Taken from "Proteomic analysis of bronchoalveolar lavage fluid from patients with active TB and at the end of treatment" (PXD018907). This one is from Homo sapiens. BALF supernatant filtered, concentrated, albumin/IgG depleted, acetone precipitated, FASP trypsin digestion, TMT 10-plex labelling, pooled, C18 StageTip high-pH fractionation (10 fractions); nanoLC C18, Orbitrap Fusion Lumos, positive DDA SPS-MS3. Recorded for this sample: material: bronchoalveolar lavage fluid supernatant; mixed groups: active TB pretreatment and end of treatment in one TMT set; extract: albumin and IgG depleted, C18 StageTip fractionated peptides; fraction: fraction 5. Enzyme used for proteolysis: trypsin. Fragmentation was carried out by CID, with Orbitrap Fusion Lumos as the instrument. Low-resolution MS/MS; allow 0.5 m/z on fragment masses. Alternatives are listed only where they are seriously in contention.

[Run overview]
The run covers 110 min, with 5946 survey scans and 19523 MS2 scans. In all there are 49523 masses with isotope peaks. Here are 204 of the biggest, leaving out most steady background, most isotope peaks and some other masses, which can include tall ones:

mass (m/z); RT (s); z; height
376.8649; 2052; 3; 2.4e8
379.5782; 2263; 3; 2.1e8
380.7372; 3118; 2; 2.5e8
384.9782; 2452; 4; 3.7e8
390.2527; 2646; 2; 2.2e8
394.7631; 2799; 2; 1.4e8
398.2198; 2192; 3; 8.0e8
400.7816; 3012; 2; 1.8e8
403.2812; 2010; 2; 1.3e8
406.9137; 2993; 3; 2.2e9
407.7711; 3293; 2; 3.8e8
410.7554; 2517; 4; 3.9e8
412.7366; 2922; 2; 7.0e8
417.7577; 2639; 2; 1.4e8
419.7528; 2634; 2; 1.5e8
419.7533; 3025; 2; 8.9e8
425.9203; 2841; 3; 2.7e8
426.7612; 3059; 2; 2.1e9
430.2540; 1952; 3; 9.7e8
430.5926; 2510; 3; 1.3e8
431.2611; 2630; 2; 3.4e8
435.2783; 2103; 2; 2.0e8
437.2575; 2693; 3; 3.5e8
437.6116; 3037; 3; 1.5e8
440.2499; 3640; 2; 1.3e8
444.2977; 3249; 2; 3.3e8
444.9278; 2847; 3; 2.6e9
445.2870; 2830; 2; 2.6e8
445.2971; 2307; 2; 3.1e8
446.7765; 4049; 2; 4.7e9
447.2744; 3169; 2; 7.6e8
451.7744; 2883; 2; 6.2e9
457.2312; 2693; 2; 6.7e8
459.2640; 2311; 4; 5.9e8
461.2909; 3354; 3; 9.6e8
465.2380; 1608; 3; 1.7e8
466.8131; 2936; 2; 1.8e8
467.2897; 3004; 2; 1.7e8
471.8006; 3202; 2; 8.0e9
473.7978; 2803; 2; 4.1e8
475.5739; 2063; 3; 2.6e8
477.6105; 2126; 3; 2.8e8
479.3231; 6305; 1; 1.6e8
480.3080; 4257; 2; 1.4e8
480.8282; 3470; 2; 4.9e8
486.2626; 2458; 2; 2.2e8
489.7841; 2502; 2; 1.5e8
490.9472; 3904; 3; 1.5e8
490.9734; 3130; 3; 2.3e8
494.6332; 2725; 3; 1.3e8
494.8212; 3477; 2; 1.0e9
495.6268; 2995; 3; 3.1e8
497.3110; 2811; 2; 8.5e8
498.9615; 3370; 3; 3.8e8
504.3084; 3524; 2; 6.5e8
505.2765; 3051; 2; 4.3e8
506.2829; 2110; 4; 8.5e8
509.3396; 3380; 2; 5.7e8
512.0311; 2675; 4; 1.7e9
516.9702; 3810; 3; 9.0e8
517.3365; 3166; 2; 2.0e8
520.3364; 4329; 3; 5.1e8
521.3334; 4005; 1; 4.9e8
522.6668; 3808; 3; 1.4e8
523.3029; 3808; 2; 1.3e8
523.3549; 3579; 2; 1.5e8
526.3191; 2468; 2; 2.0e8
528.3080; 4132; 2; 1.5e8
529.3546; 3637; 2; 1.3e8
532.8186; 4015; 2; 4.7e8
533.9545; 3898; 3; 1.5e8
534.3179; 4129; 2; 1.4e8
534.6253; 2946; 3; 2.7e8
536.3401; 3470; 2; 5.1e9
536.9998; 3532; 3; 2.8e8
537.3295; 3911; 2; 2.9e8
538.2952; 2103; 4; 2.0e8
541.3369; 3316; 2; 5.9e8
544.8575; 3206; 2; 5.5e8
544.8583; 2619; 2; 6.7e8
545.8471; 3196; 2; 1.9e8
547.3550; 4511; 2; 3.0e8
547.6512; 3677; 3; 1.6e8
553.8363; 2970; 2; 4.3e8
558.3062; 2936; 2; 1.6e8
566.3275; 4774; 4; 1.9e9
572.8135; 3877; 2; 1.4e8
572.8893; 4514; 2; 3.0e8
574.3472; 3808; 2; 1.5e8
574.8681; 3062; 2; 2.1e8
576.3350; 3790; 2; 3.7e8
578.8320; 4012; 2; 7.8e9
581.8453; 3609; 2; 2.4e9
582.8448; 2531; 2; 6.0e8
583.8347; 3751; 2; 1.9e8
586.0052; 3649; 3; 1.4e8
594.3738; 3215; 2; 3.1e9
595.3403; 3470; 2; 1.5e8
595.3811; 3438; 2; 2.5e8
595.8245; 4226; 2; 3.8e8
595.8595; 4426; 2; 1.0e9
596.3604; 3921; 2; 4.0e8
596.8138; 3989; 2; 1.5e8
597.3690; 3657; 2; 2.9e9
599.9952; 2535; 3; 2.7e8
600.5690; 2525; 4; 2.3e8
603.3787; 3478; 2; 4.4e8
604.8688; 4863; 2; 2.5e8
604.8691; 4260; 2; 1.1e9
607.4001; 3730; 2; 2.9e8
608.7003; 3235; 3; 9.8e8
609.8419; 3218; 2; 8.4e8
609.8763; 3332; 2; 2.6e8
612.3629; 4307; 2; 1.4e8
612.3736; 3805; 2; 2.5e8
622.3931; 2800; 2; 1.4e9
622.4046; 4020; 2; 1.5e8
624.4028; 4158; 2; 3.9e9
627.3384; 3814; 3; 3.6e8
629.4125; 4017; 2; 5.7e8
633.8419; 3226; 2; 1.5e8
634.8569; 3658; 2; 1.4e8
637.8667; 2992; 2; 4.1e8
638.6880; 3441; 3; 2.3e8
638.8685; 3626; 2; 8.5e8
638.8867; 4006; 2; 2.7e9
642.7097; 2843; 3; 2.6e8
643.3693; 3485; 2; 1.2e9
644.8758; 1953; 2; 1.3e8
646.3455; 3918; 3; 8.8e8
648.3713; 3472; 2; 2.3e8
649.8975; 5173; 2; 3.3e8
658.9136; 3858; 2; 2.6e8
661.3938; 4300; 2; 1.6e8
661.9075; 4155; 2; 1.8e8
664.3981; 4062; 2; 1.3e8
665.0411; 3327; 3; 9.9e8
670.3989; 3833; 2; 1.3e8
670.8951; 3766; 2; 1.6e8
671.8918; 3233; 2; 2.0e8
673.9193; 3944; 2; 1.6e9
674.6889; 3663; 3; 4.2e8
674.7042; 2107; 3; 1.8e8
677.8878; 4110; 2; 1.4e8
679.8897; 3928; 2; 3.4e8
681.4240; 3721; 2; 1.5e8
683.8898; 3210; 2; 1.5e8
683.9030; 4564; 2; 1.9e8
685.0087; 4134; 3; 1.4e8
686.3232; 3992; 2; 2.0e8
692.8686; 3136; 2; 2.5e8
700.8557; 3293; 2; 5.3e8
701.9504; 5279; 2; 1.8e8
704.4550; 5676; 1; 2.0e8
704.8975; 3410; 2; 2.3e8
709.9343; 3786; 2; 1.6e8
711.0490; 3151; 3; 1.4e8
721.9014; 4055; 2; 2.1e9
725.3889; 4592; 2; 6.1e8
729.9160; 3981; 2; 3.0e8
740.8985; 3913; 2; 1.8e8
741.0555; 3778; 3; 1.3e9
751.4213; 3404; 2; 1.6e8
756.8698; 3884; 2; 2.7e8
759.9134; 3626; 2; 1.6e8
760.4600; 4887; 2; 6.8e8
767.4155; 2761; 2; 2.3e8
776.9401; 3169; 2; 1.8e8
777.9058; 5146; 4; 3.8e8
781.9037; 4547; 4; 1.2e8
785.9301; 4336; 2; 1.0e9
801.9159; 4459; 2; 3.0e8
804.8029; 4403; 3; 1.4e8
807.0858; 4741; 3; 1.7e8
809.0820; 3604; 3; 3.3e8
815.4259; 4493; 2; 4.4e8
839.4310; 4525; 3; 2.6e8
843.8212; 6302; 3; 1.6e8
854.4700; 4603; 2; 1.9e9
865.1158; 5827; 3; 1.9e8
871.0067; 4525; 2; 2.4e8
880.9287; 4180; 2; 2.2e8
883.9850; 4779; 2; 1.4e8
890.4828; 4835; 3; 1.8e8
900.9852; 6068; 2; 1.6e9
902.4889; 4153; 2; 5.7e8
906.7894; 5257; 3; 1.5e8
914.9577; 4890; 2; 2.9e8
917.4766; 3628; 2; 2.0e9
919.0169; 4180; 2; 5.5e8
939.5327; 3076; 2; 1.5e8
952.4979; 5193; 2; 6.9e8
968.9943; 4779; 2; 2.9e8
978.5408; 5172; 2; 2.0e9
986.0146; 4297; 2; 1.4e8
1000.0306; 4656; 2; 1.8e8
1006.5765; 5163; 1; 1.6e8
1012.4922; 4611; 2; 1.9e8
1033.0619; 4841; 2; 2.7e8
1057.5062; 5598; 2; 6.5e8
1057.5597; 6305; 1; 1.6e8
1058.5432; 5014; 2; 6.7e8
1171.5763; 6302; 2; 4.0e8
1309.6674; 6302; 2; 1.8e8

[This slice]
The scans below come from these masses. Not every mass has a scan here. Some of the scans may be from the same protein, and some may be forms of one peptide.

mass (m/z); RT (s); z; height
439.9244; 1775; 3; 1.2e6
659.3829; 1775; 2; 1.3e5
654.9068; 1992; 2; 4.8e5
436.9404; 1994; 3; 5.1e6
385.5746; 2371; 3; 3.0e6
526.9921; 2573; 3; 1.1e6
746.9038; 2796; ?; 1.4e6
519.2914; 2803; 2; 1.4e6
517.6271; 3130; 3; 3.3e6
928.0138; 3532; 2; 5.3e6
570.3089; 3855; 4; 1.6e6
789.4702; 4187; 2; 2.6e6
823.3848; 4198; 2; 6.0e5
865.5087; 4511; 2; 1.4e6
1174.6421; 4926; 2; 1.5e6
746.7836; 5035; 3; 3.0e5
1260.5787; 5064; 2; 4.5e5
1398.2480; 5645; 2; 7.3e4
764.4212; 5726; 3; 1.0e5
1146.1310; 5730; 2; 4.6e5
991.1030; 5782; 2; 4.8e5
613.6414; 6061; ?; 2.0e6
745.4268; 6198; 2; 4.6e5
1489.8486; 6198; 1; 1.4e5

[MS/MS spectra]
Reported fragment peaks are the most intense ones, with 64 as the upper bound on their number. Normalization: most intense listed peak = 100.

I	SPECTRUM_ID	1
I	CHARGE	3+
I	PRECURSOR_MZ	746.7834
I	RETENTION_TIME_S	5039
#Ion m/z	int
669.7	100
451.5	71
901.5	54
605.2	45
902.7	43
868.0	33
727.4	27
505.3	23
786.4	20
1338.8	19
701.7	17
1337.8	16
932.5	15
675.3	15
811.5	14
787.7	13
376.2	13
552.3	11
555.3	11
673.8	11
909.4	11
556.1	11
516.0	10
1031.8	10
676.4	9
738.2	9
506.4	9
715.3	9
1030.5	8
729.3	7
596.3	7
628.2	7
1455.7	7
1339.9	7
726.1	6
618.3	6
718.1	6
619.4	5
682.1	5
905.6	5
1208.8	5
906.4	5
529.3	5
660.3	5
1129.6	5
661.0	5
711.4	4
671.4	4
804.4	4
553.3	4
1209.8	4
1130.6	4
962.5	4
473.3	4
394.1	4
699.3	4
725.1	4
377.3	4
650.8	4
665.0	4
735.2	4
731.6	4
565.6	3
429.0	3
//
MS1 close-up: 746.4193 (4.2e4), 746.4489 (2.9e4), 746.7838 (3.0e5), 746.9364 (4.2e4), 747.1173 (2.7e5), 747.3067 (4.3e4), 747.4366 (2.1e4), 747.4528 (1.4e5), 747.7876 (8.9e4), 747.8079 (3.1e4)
Peptide call: DTVIK(+229.16)PLLVEPEGLEK(+229.16) (0.99)
From: Alpha-2-macroglobulin (A2M, P01023)
Labelled peaks: 376.2 -> y1 +K(+229.16), 505.3 -> y2 +E, 618.3 -> y3 +L, 675.3 -> y4 +G, 804.4 -> y5 +E, 901.5 -> y6 +P, 451.5 -> y6²⁺, 1030.5 -> y7 +E, 516.0 -> y7²⁺, 1129.6 -> y8 +V, 727.4 -> y11²⁺ +PLL, 905.6 -> y12²⁺ +K(+229.16), 962.5 -> y13²⁺ +I, 786.4 -> b5, 555.3 -> b8²⁺ +PLL, 1208.8 -> b9 +V, 605.2 -> b9²⁺, 1337.8 -> b10 +E, 669.7 -> b10²⁺, 868.0 -> b14²⁺, 377.3 -> y1+i, 506.4 -> y2+i, 1130.6 -> y8+i, 1209.8 -> b9+i

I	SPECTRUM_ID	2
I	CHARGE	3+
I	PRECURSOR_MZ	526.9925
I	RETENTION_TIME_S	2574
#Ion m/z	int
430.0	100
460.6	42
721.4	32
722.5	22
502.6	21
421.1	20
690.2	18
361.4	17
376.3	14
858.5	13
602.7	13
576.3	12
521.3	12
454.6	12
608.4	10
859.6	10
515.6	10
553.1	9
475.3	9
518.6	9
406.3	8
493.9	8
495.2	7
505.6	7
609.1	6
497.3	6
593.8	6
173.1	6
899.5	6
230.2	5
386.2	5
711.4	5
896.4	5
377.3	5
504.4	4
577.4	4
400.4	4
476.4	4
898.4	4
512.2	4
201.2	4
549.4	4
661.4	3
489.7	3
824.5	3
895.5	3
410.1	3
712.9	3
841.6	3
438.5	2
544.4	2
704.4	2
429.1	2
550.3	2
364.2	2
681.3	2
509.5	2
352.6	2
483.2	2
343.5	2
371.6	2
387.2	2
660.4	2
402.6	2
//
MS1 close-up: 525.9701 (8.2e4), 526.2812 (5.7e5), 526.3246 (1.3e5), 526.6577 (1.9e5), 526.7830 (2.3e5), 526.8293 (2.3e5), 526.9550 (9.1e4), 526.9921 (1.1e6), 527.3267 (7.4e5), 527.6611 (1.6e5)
Peptide call: SIYK(+229.16)PGQTVK(+229.16) (0.99)
From: Alpha-2-macroglobulin (A2M, P01023)
Labelled peaks: 376.3 -> y1 +K(+229.16), 475.3 -> y2 +V, 576.3 -> y3 +T, 858.5 -> y6 +PGQ, 430.0 -> y6²⁺, 608.4 -> y7²⁺ +K(+229.16), 690.2 -> y8²⁺ +Y, 460.6 -> y8³⁺, 201.2 -> b2 +SI, 364.2 -> b3 +Y, 721.4 -> b4 +K(+229.16), 361.4 -> b4²⁺, 502.6 -> b7²⁺ +PGQ, 553.1 -> b8²⁺ +T, 602.7 -> b9²⁺ +V, 173.1 -> a2, 521.3 -> precursor-H2O³⁺, 377.3 -> y1+i, 577.4 -> y3+i

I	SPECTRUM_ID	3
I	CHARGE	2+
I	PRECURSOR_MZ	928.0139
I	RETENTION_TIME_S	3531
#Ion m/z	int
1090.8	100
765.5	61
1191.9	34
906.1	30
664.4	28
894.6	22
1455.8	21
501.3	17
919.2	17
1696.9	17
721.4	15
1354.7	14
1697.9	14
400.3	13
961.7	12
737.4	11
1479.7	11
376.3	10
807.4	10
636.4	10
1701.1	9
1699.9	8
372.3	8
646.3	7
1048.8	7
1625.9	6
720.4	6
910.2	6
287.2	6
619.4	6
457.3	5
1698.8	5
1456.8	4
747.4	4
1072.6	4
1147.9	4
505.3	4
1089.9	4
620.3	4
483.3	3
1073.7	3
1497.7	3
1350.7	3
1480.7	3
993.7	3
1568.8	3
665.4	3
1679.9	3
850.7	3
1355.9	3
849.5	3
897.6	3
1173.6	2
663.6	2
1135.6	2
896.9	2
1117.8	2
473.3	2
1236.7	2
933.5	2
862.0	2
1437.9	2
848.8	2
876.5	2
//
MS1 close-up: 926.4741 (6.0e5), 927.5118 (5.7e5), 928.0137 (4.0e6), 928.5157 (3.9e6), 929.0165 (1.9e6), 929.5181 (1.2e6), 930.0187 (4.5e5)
Peptide call: (+229.16)-GITYTPVSSTNEK(+229.16) (0.99)
From: Alpha-2-macroglobulin (A2M, P01023)
Labelled peaks: 376.3 -> y1 +K(+229.16), 505.3 -> y2 +E, 619.4 -> y3 +N, 720.4 -> y4 +T, 807.4 -> y5 +S, 894.6 -> y6 +S, 1090.8 -> y8 +PV, 1191.9 -> y9 +T, 1354.7 -> y10 +Y, 1455.8 -> y11 +T, 1568.8 -> y12 +I, 287.2 -> b1 +(+229.16)-G, 400.3 -> b2 +I, 501.3 -> b3 +T, 664.4 -> b4 +Y, 765.5 -> b5 +T, 961.7 -> b7 +PV, 1135.6 -> b9 +SS, 1236.7 -> b10 +T, 1350.7 -> b11 +N, 1479.7 -> b12 +E, 876.5 -> y6-H2O, 1072.6 -> y8-H2O, 1173.6 -> y9-H2O, 1437.9 -> y11-H2O, 483.3 -> b3-H2O, 646.3 -> b4-H2O, 747.4 -> b5-H2O, 372.3 -> a2, 473.3 -> a3, 636.4 -> a4, 737.4 -> a5, 919.2 -> precursor-H2O²⁺, 665.4 -> b4+i, 1073.7 -> y8-H2O+i, 1456.8 -> y11+i, 1480.7 -> b12+i

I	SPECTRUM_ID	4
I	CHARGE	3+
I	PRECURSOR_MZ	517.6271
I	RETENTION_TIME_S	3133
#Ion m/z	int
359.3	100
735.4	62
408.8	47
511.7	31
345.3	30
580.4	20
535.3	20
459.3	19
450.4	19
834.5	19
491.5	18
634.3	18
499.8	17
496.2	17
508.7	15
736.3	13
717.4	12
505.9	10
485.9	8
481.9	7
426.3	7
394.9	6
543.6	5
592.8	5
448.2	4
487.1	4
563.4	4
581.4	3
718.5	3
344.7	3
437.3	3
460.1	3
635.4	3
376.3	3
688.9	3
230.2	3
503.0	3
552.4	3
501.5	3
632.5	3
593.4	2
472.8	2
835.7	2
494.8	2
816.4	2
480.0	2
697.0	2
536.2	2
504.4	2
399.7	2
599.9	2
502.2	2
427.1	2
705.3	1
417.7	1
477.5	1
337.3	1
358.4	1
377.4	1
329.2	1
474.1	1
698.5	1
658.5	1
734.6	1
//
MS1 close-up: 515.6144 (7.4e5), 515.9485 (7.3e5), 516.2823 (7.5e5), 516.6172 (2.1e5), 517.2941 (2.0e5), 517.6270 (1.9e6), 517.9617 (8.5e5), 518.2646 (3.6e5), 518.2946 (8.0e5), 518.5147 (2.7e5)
Peptide call: (+229.16)-PVPGHVTVSIC(+57.02)R (0.99)
From: Alpha-2-macroglobulin (A2M, P01023)
Labelled peaks: 448.2 -> y3 +IC(+57.02)R, 535.3 -> y4 +S, 634.3 -> y5 +V, 735.4 -> y6 +T, 834.5 -> y7 +V, 426.3 -> b2 +(+229.16)-PV, 580.4 -> b4 +PG, 717.4 -> b5 +H, 359.3 -> b5²⁺, 408.8 -> b6²⁺ +V, 459.3 -> b7²⁺ +T, 508.7 -> b8²⁺ +V, 688.9 -> b11²⁺ +SIC(+57.02), 505.9 -> y9-H2O²⁺, 450.4 -> b7-H2O²⁺, 499.8 -> b8-H2O²⁺, 511.7 -> precursor-H2O³⁺, 427.1 -> b2+i, 536.2 -> y4+i, 581.4 -> b4+i, 635.4 -> y5+i, 718.5 -> b5+i, 736.3 -> y6+i, 835.7 -> y7+i

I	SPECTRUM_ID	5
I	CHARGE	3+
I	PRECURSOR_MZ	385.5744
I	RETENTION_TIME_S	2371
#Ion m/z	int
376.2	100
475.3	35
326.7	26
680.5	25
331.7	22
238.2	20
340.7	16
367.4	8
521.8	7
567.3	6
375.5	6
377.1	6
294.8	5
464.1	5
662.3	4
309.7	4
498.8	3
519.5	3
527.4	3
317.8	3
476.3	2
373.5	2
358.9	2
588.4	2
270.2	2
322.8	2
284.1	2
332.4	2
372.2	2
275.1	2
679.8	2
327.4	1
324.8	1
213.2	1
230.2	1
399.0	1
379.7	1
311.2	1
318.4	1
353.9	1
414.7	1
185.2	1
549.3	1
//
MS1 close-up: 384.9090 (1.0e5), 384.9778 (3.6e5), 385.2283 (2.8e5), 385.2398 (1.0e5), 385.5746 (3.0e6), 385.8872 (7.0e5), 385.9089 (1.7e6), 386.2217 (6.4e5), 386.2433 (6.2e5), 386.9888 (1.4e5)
Peptide call: TGTHGLLVK(+229.16) (0.99)
From: Alpha-2-macroglobulin (A2M, P01023)
Labelled peaks: 376.2 -> y1 +K(+229.16), 475.3 -> y2 +V, 238.2 -> y2²⁺, 294.8 -> y3²⁺ +L, 498.8 -> y7²⁺, 527.4 -> y8²⁺ +G, 567.3 -> b6, 680.5 -> b7 +L, 340.7 -> b7²⁺, 662.3 -> b7-H2O, 331.7 -> b7-H2O²⁺, 377.1 -> y1+i, 476.3 -> y2+i

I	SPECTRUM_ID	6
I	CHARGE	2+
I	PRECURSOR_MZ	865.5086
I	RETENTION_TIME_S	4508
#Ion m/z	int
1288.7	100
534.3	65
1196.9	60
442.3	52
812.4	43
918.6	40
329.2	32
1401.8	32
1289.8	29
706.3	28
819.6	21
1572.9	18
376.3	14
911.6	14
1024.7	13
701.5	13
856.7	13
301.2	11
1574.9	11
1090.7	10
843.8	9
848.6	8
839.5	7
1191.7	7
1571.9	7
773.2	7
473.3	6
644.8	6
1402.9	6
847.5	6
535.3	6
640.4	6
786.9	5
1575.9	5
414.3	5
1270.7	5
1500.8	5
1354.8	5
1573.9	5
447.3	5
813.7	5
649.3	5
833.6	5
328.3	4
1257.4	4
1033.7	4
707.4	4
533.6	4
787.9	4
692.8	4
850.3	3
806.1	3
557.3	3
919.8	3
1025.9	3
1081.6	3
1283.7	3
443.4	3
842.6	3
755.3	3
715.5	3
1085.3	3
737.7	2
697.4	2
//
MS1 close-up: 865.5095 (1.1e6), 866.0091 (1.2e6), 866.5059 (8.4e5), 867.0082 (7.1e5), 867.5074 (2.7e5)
Peptide call: (+229.16)-VLPTGDVIGDSAK(+229.16) (0.99)
From: Alpha-2-macroglobulin (A2M, P01023)
Labelled peaks: 376.3 -> y1 +K(+229.16), 447.3 -> y2 +A, 534.3 -> y3 +S, 649.3 -> y4 +D, 706.3 -> y5 +G, 819.6 -> y6 +I, 918.6 -> y7 +V, 1033.7 -> y8 +D, 1090.7 -> y9 +G, 1191.7 -> y10 +T, 1288.7 -> y11 +P, 644.8 -> y11²⁺, 1401.8 -> y12 +L, 701.5 -> y12²⁺, 329.2 -> b1 +(+229.16)-V, 442.3 -> b2 +L, 640.4 -> b4 +PT, 697.4 -> b5 +G, 812.4 -> b6 +D, 911.6 -> b7 +V, 1024.7 -> b8 +I, 1081.6 -> b9 +G, 1283.7 -> b11 +DS, 1354.8 -> b12 +A, 1270.7 -> y11-H2O, 301.2 -> a1, 414.3 -> a2, 856.7 -> precursor-H2O²⁺, 443.4 -> b2+i, 535.3 -> y3+i, 707.4 -> y5+i, 919.8 -> y7+i, 1025.9 -> b8+i, 1289.8 -> y11+i, 1402.9 -> y12+i

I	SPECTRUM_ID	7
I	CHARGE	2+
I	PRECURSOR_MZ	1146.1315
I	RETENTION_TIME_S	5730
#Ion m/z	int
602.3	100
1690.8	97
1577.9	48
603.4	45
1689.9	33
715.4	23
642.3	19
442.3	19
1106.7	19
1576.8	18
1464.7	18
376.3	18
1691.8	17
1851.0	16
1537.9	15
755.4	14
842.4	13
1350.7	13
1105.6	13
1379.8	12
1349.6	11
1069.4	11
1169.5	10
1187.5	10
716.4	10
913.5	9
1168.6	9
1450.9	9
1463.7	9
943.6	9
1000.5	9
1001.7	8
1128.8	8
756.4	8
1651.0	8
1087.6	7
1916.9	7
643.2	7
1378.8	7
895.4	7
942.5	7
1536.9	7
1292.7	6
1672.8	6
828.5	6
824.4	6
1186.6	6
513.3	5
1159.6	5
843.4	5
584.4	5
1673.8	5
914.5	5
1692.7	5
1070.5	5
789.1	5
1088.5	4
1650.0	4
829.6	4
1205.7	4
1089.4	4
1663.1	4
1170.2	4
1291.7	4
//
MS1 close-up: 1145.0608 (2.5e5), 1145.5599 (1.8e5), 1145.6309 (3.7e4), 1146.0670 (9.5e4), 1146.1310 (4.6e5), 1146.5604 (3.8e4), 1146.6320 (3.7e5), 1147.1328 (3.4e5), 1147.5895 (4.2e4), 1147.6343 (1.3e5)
Peptide call: (+229.16)-PDAELSASSVYNLLPEK(+229.16) (0.99)
From: Alpha-2-macroglobulin (A2M, P01023)
Labelled peaks: 376.3 -> y1 +K(+229.16), 602.3 -> y3 +PE, 715.4 -> y4 +L, 828.5 -> y5 +L, 942.5 -> y6 +N, 1105.6 -> y7 +Y, 1291.7 -> y9 +SV, 1378.8 -> y10 +S, 1536.9 -> y12 +SA, 1650.0 -> y13 +L, 442.3 -> b2 +(+229.16)-PD, 513.3 -> b3 +A, 642.3 -> b4 +E, 755.4 -> b5 +L, 842.4 -> b6 +S, 913.5 -> b7 +A, 1000.5 -> b8 +S, 1087.6 -> b9 +S, 1186.6 -> b10 +V, 1349.6 -> b11 +Y, 1463.7 -> b12 +N, 1576.8 -> b13 +L, 1689.9 -> b14 +L, 584.4 -> y3-H2O, 824.4 -> b6-H2O, 895.4 -> b7-H2O, 1069.4 -> b9-H2O, 1168.6 -> b10-H2O, 1672.8 -> b14-NH3, 603.4 -> y3+i, 643.2 -> b4+i, 716.4 -> y4+i, 756.4 -> b5+i, 843.4 -> b6+i, 914.5 -> b7+i, 1070.5 -> b9-H2O+i, 1673.8 -> b14-NH3+i

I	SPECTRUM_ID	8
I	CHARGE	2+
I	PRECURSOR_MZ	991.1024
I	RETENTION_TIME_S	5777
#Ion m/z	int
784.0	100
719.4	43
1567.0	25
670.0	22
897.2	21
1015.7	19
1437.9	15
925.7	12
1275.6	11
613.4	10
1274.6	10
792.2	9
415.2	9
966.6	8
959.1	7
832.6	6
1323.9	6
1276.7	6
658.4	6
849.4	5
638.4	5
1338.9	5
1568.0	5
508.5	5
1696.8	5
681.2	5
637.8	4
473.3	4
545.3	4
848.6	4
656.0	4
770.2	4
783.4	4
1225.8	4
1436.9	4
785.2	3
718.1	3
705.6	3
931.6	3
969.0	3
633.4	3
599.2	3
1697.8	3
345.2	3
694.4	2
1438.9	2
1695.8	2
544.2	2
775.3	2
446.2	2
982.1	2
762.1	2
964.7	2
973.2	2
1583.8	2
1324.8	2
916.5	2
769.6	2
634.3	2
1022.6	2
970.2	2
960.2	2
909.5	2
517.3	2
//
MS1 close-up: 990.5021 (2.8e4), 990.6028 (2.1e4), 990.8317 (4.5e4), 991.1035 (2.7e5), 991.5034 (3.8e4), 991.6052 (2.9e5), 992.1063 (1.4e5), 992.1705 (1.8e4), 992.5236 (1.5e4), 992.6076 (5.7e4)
Peptide call: (+229.16)-DTVIK(+229.16)PLLVEPEGL (0.99)
From: Alpha-2-macroglobulin (A2M, P01023)
Labelled peaks: 415.2 -> y4, 544.2 -> y5 +E, 966.6 -> y9, 1323.9 -> y10 +K(+229.16), 1436.9 -> y11 +I, 345.2 -> b1 +(+229.16)-D, 446.2 -> b2 +T, 545.3 -> b3 +V, 658.4 -> b4 +I, 1015.7 -> b5 +K(+229.16), 1225.8 -> b7 +PL, 613.4 -> b7²⁺, 1338.9 -> b8 +L, 670.0 -> b8²⁺, 1437.9 -> b9 +V, 1567.0 -> b10 +E, 784.0 -> b10²⁺, 832.6 -> b11²⁺ +P, 897.2 -> b12²⁺ +E, 925.7 -> b13²⁺ +G, 517.3 -> a3, 719.4 -> y11²⁺ or b9²⁺, 1324.8 -> y10+i, 1438.9 -> b9+i, 1568.0 -> b10+i

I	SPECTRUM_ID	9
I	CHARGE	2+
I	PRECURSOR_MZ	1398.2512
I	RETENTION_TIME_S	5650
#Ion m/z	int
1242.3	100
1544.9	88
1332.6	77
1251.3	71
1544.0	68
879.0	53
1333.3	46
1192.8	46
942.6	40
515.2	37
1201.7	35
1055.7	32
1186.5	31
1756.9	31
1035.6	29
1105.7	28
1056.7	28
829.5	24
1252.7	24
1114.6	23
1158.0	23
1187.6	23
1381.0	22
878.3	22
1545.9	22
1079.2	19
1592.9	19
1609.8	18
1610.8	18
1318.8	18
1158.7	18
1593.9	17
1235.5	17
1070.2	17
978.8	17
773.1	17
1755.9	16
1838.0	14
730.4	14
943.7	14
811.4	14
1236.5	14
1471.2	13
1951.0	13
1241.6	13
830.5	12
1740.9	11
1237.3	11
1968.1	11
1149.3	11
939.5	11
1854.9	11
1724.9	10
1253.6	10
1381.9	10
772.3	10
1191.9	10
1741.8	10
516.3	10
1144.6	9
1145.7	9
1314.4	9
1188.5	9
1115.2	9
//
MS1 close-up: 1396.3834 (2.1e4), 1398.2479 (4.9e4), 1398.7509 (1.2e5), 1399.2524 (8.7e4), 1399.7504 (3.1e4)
Peptide call: (+229.16)-AVDQSVLLMK(+229.16)PDAELSASSVYN (0.99)
From: Alpha-2-macroglobulin (A2M, P01023)
Labelled peaks: 1252.7 -> y12, 1609.8 -> y13 +K(+229.16), 1740.9 -> y14 +M, 515.2 -> b3 +(+229.16)-AVD, 730.4 -> b5 +QS, 829.5 -> b6 +V, 942.6 -> b7 +L, 1055.7 -> b8 +L, 1186.5 -> b9 +M, 1544.0 -> b10 +K(+229.16), 1755.9 -> b12 +PD, 978.8 -> b14²⁺ +AE, 1235.5 -> y12-NH3, 1592.9 -> y13-NH3, 811.4 -> b6-H2O, 516.3 -> b3+i, 830.5 -> b6+i, 943.7 -> b7+i, 1187.6 -> b9+i, 1236.5 -> y12-NH3+i, 1253.6 -> y12+i, 1593.9 -> y13-NH3+i, 1610.8 -> y13+i, 1741.8 -> y14+i

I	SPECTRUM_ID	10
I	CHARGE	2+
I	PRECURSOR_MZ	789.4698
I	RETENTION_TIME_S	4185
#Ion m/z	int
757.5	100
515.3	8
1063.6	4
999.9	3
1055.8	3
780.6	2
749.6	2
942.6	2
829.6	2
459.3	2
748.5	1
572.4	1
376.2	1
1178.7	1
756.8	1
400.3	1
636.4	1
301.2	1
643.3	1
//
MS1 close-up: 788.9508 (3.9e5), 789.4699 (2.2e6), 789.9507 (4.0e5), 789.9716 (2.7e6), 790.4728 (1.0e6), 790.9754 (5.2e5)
Compared with scan 9, this peptide measures about 1217.56 Da lighter. Recurring here: scan 9's b3, b7 and b8.
Peptide call: (+229.16)-AVDQSVLLM(+15.99)K(+229.16) (0.99)
From: Alpha-2-macroglobulin (A2M, P01023) (or a close relative)
Labelled peaks: 376.2 -> y1 +K(+229.16), 636.4 -> y3 +LM(+15.99), 749.6 -> y4 +L, 1063.6 -> y7 +QSV, 301.2 -> b1 +(+229.16)-A, 400.3 -> b2 +V, 515.3 -> b3 +D, 942.6 -> b7, 1055.8 -> b8 +L, 780.6 -> precursor-H2O²⁺

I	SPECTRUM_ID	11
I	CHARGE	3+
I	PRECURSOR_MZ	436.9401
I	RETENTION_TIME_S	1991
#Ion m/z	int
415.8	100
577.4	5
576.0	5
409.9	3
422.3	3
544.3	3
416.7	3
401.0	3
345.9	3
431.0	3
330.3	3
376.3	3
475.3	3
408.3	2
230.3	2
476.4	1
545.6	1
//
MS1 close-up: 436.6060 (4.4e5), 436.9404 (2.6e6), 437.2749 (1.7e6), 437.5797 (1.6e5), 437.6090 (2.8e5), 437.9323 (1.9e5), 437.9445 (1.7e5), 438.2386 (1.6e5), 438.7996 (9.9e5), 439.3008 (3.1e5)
Peptide call: (+229.16)-RTTVM(+15.99)VK(+229.16) (0.90)
From: Alpha-2-macroglobulin (A2M, P01023)
Labelled peaks: 376.3 -> y1 +K(+229.16), 475.3 -> y2 +V

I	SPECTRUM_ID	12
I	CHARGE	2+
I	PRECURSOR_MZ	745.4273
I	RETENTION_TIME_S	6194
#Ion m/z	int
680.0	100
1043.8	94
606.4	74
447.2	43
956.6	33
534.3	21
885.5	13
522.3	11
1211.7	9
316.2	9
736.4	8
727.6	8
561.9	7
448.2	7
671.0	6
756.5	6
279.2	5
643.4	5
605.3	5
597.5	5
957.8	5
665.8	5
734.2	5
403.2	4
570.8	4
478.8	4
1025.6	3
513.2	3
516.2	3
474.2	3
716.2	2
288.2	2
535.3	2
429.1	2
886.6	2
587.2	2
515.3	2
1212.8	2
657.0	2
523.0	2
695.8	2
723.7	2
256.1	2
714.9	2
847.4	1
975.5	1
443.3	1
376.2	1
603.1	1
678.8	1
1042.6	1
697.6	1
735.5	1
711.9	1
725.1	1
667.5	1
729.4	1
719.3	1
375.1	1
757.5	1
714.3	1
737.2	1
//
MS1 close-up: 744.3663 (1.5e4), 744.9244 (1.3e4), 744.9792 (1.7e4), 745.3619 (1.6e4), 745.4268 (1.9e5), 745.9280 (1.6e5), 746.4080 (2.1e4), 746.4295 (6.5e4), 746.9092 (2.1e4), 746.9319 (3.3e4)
Peptide call: (+229.16)-VSVQLEASPAFL (0.99)
From: Alpha-2-macroglobulin (A2M, P01023)
Labelled peaks: 279.2 -> y2 +FL, 447.2 -> y4 +PA, 534.3 -> y5 +S, 605.3 -> y6 +A, 643.4 -> b4, 756.5 -> b5 +L, 885.5 -> b6 +E, 956.6 -> b7 +A, 1211.7 -> b10 +SPA, 516.2 -> y5-H2O, 1025.6 -> b8-H2O, 736.4 -> precursor-H2O²⁺, 448.2 -> y4+i, 535.3 -> y5+i, 757.5 -> b5+i, 886.6 -> b6+i, 1212.8 -> b10+i

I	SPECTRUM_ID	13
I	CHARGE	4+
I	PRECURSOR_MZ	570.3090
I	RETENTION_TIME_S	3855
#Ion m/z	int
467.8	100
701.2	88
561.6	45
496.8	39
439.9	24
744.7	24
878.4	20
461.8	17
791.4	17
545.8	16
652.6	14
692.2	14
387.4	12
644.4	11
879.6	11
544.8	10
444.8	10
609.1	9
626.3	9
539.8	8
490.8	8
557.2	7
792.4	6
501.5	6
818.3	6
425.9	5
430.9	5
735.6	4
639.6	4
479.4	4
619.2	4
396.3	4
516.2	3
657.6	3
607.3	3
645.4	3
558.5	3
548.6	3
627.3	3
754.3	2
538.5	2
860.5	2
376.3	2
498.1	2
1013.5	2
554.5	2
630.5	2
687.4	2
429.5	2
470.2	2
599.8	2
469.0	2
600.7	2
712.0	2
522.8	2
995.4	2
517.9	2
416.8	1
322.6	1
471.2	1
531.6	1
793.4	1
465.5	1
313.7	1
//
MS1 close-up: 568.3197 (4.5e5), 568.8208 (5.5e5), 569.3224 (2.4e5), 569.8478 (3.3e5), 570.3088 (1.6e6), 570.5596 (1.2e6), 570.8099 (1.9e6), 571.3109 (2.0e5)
Peptide call: (+229.16)-VDLSFSPSQSLPASHAHLR (0.99)
From: Alpha-2-macroglobulin (A2M, P01023)
Labelled peaks: 444.8 -> y8²⁺, 501.5 -> y9²⁺ +L, 544.8 -> y10²⁺ +S, 609.1 -> y11²⁺ +Q, 652.6 -> y12²⁺ +S, 701.2 -> y13²⁺ +P, 467.8 -> y13³⁺, 496.8 -> y14³⁺ +S, 545.8 -> y15³⁺ +F, 557.2 -> b3 +(+229.16)-VDL, 644.4 -> b4 +S, 878.4 -> b6 +FS, 439.9 -> b6²⁺, 626.3 -> b4-H2O, 860.5 -> b6-H2O, 744.7 -> y14²⁺ or b12²⁺, 791.4 -> y7 or b5, 627.3 -> b4-H2O+i, 645.4 -> b4+i

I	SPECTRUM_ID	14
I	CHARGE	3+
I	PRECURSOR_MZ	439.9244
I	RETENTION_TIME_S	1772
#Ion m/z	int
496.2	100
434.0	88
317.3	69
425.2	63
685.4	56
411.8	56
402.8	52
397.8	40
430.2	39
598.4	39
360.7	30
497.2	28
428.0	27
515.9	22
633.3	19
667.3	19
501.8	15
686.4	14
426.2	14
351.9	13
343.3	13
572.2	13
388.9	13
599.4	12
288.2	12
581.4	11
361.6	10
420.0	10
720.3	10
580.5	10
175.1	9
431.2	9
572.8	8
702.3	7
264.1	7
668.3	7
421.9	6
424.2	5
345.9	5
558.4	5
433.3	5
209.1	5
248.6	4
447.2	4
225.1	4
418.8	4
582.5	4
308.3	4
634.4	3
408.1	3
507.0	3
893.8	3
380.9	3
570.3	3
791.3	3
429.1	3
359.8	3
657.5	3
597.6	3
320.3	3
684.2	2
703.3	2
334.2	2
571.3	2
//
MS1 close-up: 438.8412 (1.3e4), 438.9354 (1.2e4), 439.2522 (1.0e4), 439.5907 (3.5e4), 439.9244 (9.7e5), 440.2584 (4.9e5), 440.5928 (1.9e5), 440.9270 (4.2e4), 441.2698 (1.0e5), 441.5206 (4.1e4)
Peptide call: (+229.16)-SLPASHAHLR (0.99)
From: Alpha-2-macroglobulin (A2M, P01023)
Labelled peaks: 175.1 -> y1 +R, 288.2 -> y2 +L, 425.2 -> y3 +H, 496.2 -> y4 +A, 248.6 -> y4²⁺, 633.3 -> y5 +H, 317.3 -> y5²⁺, 720.3 -> y6 +S, 360.7 -> y6²⁺, 791.3 -> y7 +A, 430.2 -> b2 +(+229.16)-SL, 598.4 -> b4 +PA, 685.4 -> b5 +S, 343.3 -> b5²⁺, 411.8 -> b6²⁺ +H, 447.2 -> b7²⁺ +A, 515.9 -> b8²⁺ +H, 572.2 -> b9²⁺ +L, 702.3 -> y6-H2O, 351.9 -> y6-H2O²⁺, 667.3 -> b5-H2O, 402.8 -> b6-H2O²⁺, 434.0 -> precursor-H2O³⁺, 426.2 -> y3+i, 431.2 -> b2+i, 497.2 -> y4+i, 599.4 -> b4+i, 634.4 -> y5+i, 668.3 -> b5-H2O+i, 686.4 -> b5+i

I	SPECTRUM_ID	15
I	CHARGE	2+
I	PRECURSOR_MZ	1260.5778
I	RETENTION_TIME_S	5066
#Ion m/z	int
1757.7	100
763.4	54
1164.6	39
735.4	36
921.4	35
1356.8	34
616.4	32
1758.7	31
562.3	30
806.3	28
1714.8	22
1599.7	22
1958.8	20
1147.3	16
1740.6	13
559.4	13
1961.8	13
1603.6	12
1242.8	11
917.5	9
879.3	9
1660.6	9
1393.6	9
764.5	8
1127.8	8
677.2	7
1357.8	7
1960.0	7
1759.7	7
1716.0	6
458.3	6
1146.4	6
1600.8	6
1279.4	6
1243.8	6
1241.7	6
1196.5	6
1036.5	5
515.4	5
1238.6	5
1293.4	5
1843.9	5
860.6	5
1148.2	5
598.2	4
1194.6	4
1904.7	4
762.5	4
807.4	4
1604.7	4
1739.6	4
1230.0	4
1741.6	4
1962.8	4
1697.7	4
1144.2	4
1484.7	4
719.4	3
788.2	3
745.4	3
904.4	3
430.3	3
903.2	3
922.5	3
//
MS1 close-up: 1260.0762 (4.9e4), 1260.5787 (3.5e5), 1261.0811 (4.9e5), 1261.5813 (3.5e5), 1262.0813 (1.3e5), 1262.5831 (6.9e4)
Peptide call: (+229.16)-DLTGFPGPLNDQDN(+0.98)EDC(+57.02)INR (0.99)
From: Alpha-2-macroglobulin (A2M, P01023)
Labelled peaks: 562.3 -> y4, 677.2 -> y5 +D, 806.3 -> y6 +E, 921.4 -> y7 +N(+0.98), 1036.5 -> y8 +D, 1164.6 -> y9 +Q, 1279.4 -> y10 +D, 1393.6 -> y11 +N, 1603.6 -> y13 +PL, 1660.6 -> y14 +G, 1757.7 -> y15 +P, 879.3 -> y15²⁺, 1904.7 -> y16 +F, 1961.8 -> y17 +G, 458.3 -> b2 +(+229.16)-DL, 559.4 -> b3 +T, 616.4 -> b4 +G, 763.4 -> b5 +F, 917.5 -> b7 +PG, 1241.7 -> b10 +PLN, 1356.8 -> b11 +D, 1484.7 -> b12 +Q, 1599.7 -> b13 +D, 1714.8 -> b14 +N(+0.98), 1843.9 -> b15 +E, 1958.8 -> b16 +D, 904.4 -> y7-NH3, 1146.4 -> y9-H2O, 1147.3 -> y9-NH3, 1740.6 -> y15-NH3, 598.2 -> b4-H2O, 745.4 -> b5-H2O, 1697.7 -> b14-NH3, 430.3 -> a2, 735.4 -> a5, 764.5 -> b5+i, 807.4 -> y6+i, 922.5 -> y7+i, 1148.2 -> y9-NH3+i, 1357.8 -> b11+i, 1600.8 -> b13+i, 1604.7 -> y13+i, 1741.6 -> y15-NH3+i, 1758.7 -> y15+i, 1960.0 -> b16+i, 1962.8 -> y17+i

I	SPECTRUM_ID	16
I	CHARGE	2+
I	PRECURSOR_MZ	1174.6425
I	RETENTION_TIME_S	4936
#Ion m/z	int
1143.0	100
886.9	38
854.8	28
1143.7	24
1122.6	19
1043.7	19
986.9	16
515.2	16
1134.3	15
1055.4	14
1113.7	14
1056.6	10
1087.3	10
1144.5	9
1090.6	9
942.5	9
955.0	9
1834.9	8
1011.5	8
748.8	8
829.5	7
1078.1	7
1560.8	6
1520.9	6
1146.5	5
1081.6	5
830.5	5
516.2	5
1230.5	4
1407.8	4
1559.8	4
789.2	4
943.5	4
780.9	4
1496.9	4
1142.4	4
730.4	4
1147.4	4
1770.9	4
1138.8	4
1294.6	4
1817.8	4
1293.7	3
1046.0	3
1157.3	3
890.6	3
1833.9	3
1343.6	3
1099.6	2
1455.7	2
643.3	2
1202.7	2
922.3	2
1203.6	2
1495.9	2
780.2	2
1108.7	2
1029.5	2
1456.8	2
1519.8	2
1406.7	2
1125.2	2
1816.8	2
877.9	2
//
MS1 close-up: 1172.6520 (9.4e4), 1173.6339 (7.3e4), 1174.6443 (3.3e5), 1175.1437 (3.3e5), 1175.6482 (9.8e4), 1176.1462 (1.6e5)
Against scan 10, the neutral mass is about 770.35 Da heavier. The peaks in common include scan 10's b3, b7 and b8. Shifted by that mass: scan 10's y3 to 1406.7 (y11 here), y4 to 1519.8 (y12 here), y7 to 1833.9 (y15 here).
Peptide call: (+229.16)-AVDQSVLLM(+15.99)K(+229.16)PDAELSAS (0.99)
From: Alpha-2-macroglobulin (A2M, P01023)
Labelled peaks: 789.2 -> y8, 1293.7 -> y10 +M(+15.99)K(+229.16), 1406.7 -> y11 +L, 1519.8 -> y12 +L, 1833.9 -> y15 +QSV, 515.2 -> b3 +(+229.16)-AVD, 643.3 -> b4 +Q, 730.4 -> b5 +S, 829.5 -> b6 +V, 942.5 -> b7 +L, 1055.4 -> b8 +L, 1202.7 -> b9 +M(+15.99), 1559.8 -> b10 +K(+229.16), 886.9 -> b12²⁺ +PD, 516.2 -> b3+i, 830.5 -> b6+i, 943.5 -> b7+i

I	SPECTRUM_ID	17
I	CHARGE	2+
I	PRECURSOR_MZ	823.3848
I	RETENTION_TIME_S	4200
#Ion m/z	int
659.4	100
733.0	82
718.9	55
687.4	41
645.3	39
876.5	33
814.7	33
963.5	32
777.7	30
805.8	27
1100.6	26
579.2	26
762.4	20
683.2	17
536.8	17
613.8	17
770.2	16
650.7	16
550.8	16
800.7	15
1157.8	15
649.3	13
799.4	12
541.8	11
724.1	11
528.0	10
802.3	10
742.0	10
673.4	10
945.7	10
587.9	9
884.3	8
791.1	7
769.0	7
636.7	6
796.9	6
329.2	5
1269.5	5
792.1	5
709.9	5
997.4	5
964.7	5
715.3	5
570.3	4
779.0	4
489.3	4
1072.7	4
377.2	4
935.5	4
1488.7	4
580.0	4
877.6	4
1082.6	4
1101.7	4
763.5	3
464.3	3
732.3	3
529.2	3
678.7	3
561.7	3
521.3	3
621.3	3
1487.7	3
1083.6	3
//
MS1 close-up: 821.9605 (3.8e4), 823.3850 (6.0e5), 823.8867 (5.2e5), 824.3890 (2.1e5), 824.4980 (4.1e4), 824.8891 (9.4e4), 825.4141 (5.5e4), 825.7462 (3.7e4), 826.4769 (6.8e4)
Peptide call: (+229.16)-FSGQLNSHGC(+57.02)FY (0.99)
From: Alpha-2-macroglobulin (A2M, P01023)
Labelled peaks: 329.2 -> y2 +FY, 489.3 -> y3 +C(+57.02), 683.2 -> y5 +HG, 770.2 -> y6 +S, 884.3 -> y7 +N, 997.4 -> y8 +L, 1269.5 -> y11 +SGQ, 377.2 -> b1 +(+229.16)-F, 464.3 -> b2 +S, 521.3 -> b3 +G, 649.3 -> b4 +Q, 762.4 -> b5 +L, 876.5 -> b6 +N, 963.5 -> b7 +S, 1100.6 -> b8 +H, 550.8 -> b8²⁺, 579.2 -> b9²⁺ +G, 659.4 -> b10²⁺ +C(+57.02), 733.0 -> b11²⁺ +F, 1082.6 -> b8-H2O, 621.3 -> a4, 935.5 -> a7, 814.7 -> precursor-H2O²⁺, 763.5 -> b5+i, 877.6 -> b6+i, 1101.7 -> b8+i

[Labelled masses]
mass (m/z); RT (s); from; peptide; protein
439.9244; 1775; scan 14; (+229.16)-SLPASHAHLR; A2M
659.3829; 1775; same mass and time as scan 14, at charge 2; (+229.16)-SLPASHAHLR; A2M
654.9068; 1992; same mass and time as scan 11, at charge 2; (+229.16)-RTTVM(+15.99)VK(+229.16); A2M
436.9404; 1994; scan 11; (+229.16)-RTTVM(+15.99)VK(+229.16); A2M
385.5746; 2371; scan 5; TGTHGLLVK(+229.16); A2M
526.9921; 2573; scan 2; SIYK(+229.16)PGQTVK(+229.16); A2M
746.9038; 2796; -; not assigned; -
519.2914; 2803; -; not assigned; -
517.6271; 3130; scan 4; (+229.16)-PVPGHVTVSIC(+57.02)R; A2M
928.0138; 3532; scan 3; (+229.16)-GITYTPVSSTNEK(+229.16); A2M
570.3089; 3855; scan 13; (+229.16)-VDLSFSPSQSLPASHAHLR; A2M
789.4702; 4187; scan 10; (+229.16)-AVDQSVLLM(+15.99)K(+229.16); A2M (or a close relative)
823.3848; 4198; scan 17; (+229.16)-FSGQLNSHGC(+57.02)FY; A2M
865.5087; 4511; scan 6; (+229.16)-VLPTGDVIGDSAK(+229.16); A2M
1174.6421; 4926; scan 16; (+229.16)-AVDQSVLLM(+15.99)K(+229.16)PDAELSAS; A2M
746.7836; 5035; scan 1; DTVIK(+229.16)PLLVEPEGLEK(+229.16); A2M
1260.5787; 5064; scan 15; (+229.16)-DLTGFPGPLNDQDN(+0.98)EDC(+57.02)INR; A2M
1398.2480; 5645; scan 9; (+229.16)-AVDQSVLLMK(+229.16)PDAELSASSVYN; A2M
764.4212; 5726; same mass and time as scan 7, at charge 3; (+229.16)-PDAELSASSVYNLLPEK(+229.16); A2M
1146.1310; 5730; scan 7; (+229.16)-PDAELSASSVYNLLPEK(+229.16); A2M
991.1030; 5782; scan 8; (+229.16)-DTVIK(+229.16)PLLVEPEGL; A2M
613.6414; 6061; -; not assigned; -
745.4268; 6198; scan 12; (+229.16)-VSVQLEASPAFL; A2M
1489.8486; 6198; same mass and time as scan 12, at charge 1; (+229.16)-VSVQLEASPAFL; A2M

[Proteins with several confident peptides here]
- Scans 1, 2, 3, 4, 5, 6, 7, 8, 9, 10, 11, 12, 13, 14, 15, 16 and 17: 17 peptides of Alpha-2-macroglobulin (A2M, P01023). These scans cover residues 117-123, 136-145, 259-270, 290-301, 508-516, 545-557, 568-586, 599-645, 652-664, 824-835 and 897-912 of its 1474 residues. 1 of the peptides could also come from a close relative.